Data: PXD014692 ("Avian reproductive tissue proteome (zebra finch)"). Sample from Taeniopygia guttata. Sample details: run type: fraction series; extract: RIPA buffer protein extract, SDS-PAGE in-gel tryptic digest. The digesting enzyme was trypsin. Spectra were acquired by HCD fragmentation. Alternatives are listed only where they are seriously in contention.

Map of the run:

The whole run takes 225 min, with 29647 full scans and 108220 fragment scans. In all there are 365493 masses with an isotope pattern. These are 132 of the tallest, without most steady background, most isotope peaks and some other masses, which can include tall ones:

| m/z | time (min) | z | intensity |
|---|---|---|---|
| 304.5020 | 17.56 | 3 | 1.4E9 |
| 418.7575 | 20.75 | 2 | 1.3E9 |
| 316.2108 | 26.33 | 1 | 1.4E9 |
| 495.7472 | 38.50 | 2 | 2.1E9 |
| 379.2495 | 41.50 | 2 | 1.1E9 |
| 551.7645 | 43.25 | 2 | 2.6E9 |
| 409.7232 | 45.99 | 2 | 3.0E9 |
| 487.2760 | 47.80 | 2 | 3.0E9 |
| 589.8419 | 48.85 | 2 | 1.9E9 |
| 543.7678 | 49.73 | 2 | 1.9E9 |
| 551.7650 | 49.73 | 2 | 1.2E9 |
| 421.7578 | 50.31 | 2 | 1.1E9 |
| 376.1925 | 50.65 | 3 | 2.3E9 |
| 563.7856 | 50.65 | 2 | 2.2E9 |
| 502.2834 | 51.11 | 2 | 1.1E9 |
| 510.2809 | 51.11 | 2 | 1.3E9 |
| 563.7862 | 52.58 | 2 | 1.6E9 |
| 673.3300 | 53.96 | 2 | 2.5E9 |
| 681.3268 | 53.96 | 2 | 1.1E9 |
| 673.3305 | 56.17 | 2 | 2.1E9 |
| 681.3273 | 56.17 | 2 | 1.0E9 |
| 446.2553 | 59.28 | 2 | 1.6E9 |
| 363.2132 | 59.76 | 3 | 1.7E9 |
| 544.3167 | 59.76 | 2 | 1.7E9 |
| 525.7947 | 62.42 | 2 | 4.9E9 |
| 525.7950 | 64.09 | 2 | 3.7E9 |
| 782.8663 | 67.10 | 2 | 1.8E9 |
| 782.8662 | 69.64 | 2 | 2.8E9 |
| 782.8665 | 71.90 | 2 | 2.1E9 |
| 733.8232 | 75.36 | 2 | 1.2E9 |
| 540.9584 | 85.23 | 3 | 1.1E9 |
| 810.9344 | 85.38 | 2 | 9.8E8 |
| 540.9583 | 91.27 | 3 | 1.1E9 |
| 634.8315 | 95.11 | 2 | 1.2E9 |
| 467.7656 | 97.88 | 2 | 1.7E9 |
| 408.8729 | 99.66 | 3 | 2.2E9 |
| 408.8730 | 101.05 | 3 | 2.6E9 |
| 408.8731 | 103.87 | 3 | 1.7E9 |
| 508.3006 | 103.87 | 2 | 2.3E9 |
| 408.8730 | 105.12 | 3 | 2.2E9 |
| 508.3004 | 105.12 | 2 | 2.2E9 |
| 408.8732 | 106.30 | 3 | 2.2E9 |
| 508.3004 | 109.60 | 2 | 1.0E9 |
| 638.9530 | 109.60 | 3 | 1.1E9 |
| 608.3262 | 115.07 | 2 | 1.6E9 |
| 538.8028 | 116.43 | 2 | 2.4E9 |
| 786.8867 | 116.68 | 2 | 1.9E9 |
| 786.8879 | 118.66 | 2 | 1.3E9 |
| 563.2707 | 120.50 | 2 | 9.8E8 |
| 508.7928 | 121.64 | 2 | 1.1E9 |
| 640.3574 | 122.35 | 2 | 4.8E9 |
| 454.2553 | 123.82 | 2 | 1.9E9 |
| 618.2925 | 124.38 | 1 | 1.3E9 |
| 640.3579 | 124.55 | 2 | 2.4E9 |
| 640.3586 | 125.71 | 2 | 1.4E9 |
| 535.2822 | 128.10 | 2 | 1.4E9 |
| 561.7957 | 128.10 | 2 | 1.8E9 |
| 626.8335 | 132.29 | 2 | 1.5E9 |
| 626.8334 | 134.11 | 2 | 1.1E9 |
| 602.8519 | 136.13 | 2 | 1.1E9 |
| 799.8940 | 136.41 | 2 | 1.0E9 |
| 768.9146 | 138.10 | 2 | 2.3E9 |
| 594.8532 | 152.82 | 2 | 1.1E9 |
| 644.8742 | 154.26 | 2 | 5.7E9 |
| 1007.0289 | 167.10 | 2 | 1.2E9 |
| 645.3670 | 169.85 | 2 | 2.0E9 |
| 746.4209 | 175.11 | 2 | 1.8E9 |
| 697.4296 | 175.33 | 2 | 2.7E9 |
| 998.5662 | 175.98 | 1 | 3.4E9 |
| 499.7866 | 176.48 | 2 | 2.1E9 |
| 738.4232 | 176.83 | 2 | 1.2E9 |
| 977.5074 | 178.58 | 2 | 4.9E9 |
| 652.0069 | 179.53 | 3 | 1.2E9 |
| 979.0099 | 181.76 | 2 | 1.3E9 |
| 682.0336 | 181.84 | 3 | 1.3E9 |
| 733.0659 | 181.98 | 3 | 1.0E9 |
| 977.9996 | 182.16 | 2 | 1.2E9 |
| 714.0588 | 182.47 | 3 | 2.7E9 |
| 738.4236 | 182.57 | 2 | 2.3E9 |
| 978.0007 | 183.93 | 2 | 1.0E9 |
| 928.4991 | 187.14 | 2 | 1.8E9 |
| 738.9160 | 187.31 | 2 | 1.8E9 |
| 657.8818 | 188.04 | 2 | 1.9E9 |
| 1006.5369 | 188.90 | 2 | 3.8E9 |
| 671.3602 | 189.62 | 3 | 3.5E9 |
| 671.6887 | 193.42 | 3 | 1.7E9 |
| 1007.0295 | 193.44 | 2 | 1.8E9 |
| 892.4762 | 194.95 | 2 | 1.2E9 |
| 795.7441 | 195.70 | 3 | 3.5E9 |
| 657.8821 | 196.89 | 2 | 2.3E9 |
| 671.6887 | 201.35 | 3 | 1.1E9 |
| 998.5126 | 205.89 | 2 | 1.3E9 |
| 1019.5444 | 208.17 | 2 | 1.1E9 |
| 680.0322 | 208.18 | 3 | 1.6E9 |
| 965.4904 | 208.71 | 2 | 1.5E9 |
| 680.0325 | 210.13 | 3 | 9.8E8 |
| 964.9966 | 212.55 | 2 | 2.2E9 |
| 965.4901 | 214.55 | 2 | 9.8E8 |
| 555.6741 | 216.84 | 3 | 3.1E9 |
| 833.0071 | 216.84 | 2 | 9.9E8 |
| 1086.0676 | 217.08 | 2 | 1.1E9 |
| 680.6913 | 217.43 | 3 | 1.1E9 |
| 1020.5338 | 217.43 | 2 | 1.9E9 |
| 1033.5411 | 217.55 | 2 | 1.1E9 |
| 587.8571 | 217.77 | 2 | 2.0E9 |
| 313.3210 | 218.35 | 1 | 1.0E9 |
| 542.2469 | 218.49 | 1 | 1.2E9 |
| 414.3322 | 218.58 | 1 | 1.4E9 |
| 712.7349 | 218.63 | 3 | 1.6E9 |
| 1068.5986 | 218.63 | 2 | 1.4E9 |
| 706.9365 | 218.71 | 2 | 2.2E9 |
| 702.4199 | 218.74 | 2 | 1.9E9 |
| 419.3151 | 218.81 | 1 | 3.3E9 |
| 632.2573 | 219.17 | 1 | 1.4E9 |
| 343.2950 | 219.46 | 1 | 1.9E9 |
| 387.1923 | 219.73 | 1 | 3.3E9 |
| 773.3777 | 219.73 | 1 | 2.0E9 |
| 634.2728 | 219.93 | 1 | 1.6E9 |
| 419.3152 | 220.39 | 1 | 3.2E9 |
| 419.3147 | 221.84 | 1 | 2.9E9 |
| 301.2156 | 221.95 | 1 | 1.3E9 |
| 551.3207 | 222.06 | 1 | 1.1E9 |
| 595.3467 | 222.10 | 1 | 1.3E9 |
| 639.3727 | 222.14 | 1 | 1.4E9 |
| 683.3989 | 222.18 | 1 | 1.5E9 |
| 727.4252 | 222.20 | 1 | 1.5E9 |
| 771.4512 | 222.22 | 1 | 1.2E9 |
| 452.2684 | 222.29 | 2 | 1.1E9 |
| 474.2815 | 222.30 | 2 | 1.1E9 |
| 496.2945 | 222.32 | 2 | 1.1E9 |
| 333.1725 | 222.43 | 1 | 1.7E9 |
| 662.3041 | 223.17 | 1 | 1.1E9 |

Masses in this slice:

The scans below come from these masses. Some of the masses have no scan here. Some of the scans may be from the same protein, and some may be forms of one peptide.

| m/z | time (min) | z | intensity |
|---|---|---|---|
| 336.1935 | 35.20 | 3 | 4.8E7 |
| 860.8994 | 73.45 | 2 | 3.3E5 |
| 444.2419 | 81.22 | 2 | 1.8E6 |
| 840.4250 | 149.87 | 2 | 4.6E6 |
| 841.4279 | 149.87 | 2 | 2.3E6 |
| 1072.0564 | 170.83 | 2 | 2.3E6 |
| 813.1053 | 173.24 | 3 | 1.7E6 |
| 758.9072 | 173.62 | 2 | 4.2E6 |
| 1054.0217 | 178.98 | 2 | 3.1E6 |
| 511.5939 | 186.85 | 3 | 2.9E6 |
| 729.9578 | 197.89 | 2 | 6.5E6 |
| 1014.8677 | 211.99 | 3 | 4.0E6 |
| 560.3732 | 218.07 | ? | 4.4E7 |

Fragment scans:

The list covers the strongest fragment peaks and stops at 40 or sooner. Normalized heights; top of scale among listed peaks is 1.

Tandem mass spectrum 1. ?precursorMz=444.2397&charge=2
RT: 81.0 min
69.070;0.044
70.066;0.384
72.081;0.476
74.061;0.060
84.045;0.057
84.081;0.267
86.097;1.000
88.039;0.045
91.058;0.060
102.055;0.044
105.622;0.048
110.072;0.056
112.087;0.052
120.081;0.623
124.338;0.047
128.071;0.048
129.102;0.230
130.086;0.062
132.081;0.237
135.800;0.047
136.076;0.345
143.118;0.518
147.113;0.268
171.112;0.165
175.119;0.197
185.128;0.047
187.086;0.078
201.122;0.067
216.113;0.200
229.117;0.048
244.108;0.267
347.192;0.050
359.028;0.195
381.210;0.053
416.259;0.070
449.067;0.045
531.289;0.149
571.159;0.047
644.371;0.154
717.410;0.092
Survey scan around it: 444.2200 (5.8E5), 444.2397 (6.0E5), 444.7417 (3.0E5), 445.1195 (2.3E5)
Peptide: GWIDLQR, 70% / another sequence or form, 30%
Annotation:
- y1 +R, 175.119
- y3 +LQ, 416.259
- y4 +D, 531.289
- y5 +I, 644.371
- b2 +GW, 244.108
- a2, 216.113
- Q-NH3 immonium, 84.045
- L/I immonium, 86.097
- D immonium, 88.039
- R-NH3 immonium, 112.087

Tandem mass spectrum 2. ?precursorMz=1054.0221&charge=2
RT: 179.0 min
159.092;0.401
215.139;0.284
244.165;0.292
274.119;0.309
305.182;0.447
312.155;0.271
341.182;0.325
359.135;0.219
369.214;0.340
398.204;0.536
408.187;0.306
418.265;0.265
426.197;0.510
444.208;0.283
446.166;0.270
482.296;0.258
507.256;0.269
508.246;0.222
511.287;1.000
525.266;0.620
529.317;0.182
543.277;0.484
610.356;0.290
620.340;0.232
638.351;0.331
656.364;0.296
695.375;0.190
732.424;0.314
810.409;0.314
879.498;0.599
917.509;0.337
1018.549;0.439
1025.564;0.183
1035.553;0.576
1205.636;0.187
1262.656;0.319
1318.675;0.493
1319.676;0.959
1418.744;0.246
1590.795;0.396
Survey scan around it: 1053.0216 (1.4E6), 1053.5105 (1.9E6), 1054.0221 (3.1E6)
Peptide: EISWGDVGGWTGQGGSILGTK via the M+2 peak, 90%
Annotation:
- y3 +GTK, 305.182
- y4 +L, 418.265
- y8, 732.424
- y10 +GQ, 917.509
- y11 +T, 1018.549
- y14 +GGW, 1318.675
- b3-H2O, 312.155
- a2, 215.139
- internal-WGD, 359.135
- internal-SWGD, 446.166
- W immonium, 159.092
- y14 isotope, 1319.676

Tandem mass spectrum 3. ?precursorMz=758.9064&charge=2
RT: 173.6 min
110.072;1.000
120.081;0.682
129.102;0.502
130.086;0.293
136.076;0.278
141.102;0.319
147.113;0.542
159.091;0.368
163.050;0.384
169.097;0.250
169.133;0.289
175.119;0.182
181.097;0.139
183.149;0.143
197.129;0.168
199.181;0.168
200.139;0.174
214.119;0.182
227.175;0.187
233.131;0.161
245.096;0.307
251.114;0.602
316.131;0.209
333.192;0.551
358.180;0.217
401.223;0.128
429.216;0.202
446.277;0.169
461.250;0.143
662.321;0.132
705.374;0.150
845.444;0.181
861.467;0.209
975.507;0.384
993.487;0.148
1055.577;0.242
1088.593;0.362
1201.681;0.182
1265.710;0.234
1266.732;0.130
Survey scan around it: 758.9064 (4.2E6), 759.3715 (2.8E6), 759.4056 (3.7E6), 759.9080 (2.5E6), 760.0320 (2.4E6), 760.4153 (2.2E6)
Peptide: APM(ox)ILNGVC(cam)VIWK, 99%
Annotation:
- y1 +K, 147.113
- y2 +W, 333.192
- y3 +I, 446.277
- y5 +C(cam)V, 705.374
- y7 +GV, 861.467
- y8 +N, 975.507
- y9 +L, 1088.593
- y10 +I, 1201.681
- b2 +AP, 169.097
- b3 +M(ox), 316.131
- b4 +I, 429.216
- y1-H2O, 129.102
- y1-NH3, 130.086
- a2, 141.102
- a4, 401.223
- internal-PM(ox)I, 358.180
- W immonium, 159.091

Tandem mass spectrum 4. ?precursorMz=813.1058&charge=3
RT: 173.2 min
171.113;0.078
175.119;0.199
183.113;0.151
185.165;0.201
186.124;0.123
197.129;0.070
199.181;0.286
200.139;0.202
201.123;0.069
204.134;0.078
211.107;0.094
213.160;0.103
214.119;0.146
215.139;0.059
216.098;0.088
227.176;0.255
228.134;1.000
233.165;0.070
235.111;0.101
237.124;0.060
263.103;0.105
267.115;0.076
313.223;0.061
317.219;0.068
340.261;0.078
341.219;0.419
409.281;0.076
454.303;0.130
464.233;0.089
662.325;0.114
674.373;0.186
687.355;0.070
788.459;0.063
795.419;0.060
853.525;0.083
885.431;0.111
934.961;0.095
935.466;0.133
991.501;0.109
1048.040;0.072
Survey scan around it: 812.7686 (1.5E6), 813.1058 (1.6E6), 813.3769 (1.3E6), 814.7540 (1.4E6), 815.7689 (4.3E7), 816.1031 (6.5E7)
Peptide: LNIIIVAEGAIDC(cam)HNKPITSEK via the M+2 peak, 90%
Annotation:
- y4, 464.233
- y6 +PI, 674.373
- y16++, 885.431
- y17++ +V, 934.961
- y18++ +I, 991.501
- y19++ +I, 1048.040
- b2 +LN, 228.134
- b3 +I, 341.219
- b4 +I, 454.303
- b2-NH3, 211.107
- a2, 200.139
- a3, 313.223
- internal-VA, 171.113
- internal-IV-CO, 185.165
- internal-IT-H2O, 197.129
- internal-II-CO, 199.181
- internal-IV, 213.160
- internal-IT, 215.139
- internal-II, 227.176
- internal-III, 340.261
- y17++ isotope, 935.466

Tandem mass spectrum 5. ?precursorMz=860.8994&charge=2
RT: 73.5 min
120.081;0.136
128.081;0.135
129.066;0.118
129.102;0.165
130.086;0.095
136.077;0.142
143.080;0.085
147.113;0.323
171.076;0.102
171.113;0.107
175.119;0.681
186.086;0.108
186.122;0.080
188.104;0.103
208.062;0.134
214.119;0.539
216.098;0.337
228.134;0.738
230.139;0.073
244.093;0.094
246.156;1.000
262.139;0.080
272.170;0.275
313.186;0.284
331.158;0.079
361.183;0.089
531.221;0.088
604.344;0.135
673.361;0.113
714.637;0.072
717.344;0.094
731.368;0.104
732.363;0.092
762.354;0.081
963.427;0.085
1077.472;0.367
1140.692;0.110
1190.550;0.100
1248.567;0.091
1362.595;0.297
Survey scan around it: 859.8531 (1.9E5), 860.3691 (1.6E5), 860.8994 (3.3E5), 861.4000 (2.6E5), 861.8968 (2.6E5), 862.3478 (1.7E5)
Peptide: INMN(deam)GINNSNGMVDAR, 90%
Annotation:
- y1 +R, 175.119
- y2 +A, 246.156
- y3 +D, 361.183
- y7, 762.354
- y9 +NS, 963.427
- y10 +N, 1077.472
- y11 +I, 1190.550
- y13 +N(deam)G, 1362.595
- b2 +IN, 228.134
- b5 +MN(deam)G, 531.221
- internal-GI, 171.113

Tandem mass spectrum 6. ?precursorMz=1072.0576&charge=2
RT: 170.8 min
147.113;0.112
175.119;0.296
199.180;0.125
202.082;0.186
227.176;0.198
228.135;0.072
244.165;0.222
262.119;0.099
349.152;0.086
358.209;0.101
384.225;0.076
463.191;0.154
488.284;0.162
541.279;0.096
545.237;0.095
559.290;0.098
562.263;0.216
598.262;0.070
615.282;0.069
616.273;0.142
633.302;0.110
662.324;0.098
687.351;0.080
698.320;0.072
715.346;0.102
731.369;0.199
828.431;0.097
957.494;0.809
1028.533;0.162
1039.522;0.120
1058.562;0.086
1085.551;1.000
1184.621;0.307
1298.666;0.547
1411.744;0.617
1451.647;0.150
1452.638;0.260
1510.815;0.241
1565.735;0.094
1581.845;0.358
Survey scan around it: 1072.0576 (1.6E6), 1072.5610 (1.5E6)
Peptide: SNFNVAVLNVGAPAAGMNAAVR, 99%
Annotation:
- y1 +R, 175.119
- y10, 957.494
- y11 +A, 1028.533
- y12 +G, 1085.551
- y13 +V, 1184.621
- y14 +N, 1298.666
- y15 +L, 1411.744
- y16 +V, 1510.815
- y17 +A, 1581.845
- b2 +SN, 202.082
- b3 +F, 349.152
- b4 +N, 463.191
- b5 +V, 562.263
- b6 +A, 633.302
- b10, 1058.562
- b5-NH3, 545.237
- b6-H2O, 615.282
- b6-NH3, 616.273
- b7-NH3, 715.346
- b8-NH3, 828.431
- internal-LN, 228.135
- internal-NF, 262.119
- internal-NVAV, 384.225

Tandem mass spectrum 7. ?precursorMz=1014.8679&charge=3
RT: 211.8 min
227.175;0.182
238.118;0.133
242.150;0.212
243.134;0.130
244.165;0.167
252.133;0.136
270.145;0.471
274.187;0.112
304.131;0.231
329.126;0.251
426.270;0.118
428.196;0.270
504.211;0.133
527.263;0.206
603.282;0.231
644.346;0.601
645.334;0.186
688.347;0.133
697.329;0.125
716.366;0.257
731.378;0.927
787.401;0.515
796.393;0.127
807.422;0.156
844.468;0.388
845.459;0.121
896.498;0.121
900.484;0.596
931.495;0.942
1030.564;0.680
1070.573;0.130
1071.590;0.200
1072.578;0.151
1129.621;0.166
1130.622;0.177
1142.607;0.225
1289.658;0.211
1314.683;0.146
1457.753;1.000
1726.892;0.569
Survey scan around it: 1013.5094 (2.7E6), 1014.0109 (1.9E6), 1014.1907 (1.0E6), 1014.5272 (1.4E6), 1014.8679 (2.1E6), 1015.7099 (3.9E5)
Peptide: M(ox)GVEAVLALLEATPATPAC(cam)VVSLSGNQAVR via the M+2 peak, 99%
Annotation:
- y2 +VR, 274.187
- y6, 644.346
- y7 +S, 731.378
- y8 +L, 844.468
- y9 +S, 931.495
- y10 +V, 1030.564
- y11 +V, 1129.621
- y12 +C(cam), 1289.658
- y12++, 645.334
- y14 +PA, 1457.753
- y17 +PAT, 1726.892
- b3 +M(ox)GV, 304.131
- b5 +EA, 504.211
- b6 +V, 603.282
- b7 +L, 716.366
- b8 +A, 787.401
- b9 +L, 900.484
- b11 +LE, 1142.607
- b13 +AT, 1314.683
- internal-LL, 227.175
- internal-LE, 243.134
- internal-ATP-H2O, 252.133
- internal-ATP, 270.145
- internal-PAC(cam), 329.126
- internal-PAC(cam)V, 428.196
- internal-PAC(cam)VV, 527.263
- y11 isotope, 1130.622

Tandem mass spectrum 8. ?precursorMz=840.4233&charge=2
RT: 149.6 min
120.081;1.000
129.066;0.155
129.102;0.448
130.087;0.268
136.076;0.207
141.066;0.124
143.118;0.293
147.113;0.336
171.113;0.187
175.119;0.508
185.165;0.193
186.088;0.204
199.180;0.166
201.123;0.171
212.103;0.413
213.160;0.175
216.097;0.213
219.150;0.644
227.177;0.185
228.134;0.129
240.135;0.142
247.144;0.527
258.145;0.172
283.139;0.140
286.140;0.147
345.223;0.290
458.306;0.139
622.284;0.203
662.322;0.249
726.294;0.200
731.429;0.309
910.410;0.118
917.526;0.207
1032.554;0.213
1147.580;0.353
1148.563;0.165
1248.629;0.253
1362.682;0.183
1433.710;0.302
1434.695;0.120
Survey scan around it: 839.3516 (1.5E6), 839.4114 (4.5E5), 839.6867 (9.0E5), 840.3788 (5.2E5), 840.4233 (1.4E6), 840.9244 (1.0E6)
Peptide: VFANTDDSVC(cam)LLGIR, 99%
Annotation:
- y1 +R, 175.119
- y3 +GI, 345.223
- y4 +L, 458.306
- y6 +C(cam)L, 731.429
- y8 +SV, 917.526
- y9 +D, 1032.554
- y10 +D, 1147.580
- y11 +T, 1248.629
- y12 +N, 1362.682
- y13 +A, 1433.710
- b2 +VF, 247.144
- a2, 219.150
- internal-LG-CO, 143.118
- internal-LG, 171.113
- internal-AN, 186.088
- internal-LL-CO, 199.180
- internal-NT, 216.097
- internal-LL, 227.177
- F immonium, 120.081

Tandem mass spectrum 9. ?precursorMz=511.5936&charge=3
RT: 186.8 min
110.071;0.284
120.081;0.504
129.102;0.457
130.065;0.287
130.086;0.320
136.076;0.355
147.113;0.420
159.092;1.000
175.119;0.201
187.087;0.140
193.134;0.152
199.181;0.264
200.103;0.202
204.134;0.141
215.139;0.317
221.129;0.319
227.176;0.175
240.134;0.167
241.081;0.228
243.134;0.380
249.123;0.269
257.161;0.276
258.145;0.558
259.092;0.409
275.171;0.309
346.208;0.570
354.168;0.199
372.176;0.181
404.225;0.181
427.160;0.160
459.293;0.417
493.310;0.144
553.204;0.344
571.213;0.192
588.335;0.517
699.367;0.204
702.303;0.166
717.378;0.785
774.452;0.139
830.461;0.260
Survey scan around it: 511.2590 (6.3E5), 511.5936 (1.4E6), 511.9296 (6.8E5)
Peptide: EEWSGLLEELAQK via the M+1 peak, 99%
Annotation:
- y1 +K, 147.113
- y2 +Q, 275.171
- y3 +A, 346.208
- y4 +L, 459.293
- y5 +E, 588.335
- y6 +E, 717.378
- y7 +L, 830.461
- b2 +EE, 259.092
- b6, 702.303
- y1-H2O, 129.102
- y1-NH3, 130.086
- y2-H2O, 257.161
- y2-NH3, 258.145
- y6-H2O, 699.367
- b2-H2O, 241.081
- b3-H2O, 427.160
- b5-H2O, 571.213
- internal-LL-CO, 199.181
- internal-AQ, 200.103
- internal-LE-CO, 215.139
- internal-LL, 227.176
- internal-LE, 243.134
- internal-LEE-H2O, 354.168
- internal-LEE, 372.176
- W immonium, 159.092

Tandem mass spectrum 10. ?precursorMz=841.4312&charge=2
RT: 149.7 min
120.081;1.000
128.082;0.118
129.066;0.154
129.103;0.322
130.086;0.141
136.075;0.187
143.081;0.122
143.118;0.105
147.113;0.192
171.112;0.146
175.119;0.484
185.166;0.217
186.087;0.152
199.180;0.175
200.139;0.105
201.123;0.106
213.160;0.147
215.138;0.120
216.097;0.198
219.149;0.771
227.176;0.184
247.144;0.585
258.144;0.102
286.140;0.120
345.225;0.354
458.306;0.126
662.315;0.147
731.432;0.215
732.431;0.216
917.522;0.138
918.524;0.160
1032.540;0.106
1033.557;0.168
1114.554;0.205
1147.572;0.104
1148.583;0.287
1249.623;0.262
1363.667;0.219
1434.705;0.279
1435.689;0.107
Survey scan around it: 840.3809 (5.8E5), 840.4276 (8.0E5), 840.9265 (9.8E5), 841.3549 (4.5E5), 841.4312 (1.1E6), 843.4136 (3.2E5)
Peptide: VFANTDDSVC(cam)LLGIR via the M+2 peak, 50% / VFAN(deam)TDDSVC(cam)LLGIR via the M+1 peak, 45%
Annotation, taking the likeliest candidate:
- y1 +R, 175.119
- y3 +GI, 345.225
- y4 +L, 458.306
- y6 +C(cam)L, 731.432
- y8 +SV, 917.522
- y9 +D, 1032.540
- y10 +D, 1147.572
- b2 +VF, 247.144
- a2, 219.149
- internal-LG-CO, 143.118
- internal-LG, 171.112
- internal-AN, 186.087
- internal-LL-CO, 199.180
- internal-NT, 216.097
- internal-LL, 227.176
- F immonium, 120.081
- y6 isotope, 732.431
- y8 isotope, 918.524
- y10 isotope, 1148.583

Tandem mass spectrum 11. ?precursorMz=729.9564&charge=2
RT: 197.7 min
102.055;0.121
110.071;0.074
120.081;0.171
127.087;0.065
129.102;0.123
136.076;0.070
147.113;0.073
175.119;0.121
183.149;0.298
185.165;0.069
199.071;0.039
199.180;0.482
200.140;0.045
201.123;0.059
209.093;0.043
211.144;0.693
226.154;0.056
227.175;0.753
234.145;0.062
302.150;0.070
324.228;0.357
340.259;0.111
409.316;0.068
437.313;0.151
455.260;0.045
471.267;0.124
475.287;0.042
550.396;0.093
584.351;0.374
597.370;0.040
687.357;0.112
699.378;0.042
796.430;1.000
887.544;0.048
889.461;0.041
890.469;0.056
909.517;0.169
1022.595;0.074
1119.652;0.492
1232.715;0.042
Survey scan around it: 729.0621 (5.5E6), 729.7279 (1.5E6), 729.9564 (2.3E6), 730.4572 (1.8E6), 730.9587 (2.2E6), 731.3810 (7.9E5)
Peptide: LLLPLLPDLPGAAR, 99%
Annotation:
- y1 +R, 175.119
- y5, 471.267
- y6 +L, 584.351
- y7 +D, 699.378
- y8 +P, 796.430
- y9 +L, 909.517
- y9++, 455.260
- y10 +L, 1022.595
- y11 +P, 1119.652
- b2 +LL, 227.175
- b3 +L, 340.259
- b4 +P, 437.313
- b5 +L, 550.396
- a2, 199.180
- a4, 409.316
- internal-LP-CO, 183.149
- internal-LP, 211.144
- internal-LLP, 324.228

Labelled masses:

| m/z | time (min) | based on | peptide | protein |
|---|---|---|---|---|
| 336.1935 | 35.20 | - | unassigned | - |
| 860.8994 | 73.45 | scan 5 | INMN(deam)GINNSNGMVDAR | UBE2V2 |
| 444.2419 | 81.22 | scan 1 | GWIDLQR (uncertain) | CBFB, if the peptide is right |
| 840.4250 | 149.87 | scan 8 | VFANTDDSVC(cam)LLGIR | PFKP |
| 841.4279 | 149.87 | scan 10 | VFANTDDSVC(cam)LLGIR via the M+2 peak (uncertain) | PFKP |
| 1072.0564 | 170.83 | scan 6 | SNFNVAVLNVGAPAAGMNAAVR | PFKP |
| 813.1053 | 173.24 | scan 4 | LNIIIVAEGAIDC(cam)HNKPITSEK via the M+2 peak | PFKP |
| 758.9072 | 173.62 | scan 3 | APM(ox)ILNGVC(cam)VIWK | CBFB |
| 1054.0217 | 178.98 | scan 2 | EISWGDVGGWTGQGGSILGTK via the M+2 peak | PFKP |
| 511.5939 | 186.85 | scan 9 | EEWSGLLEELAQK via the M+1 peak | PFKP |
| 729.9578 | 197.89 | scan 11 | LLLPLLPDLPGAAR | Extended synaptotagmin 1 (A0A674GAK6) |
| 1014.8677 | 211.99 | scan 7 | M(ox)GVEAVLALLEATPATPAC(cam)VVSLSGNQAVR via the M+2 peak | PFKP |
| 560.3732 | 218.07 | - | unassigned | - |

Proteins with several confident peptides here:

- Scans 2, 4, 6, 7, 8, 9 and 10: 6 peptides of ATP-dependent 6-phosphofructokinase (PFKP, H0YRJ9). These scans cover residues 130-142, 257-278, 316-345, 400-421, 451-471 and 752-766 of its 834 residues.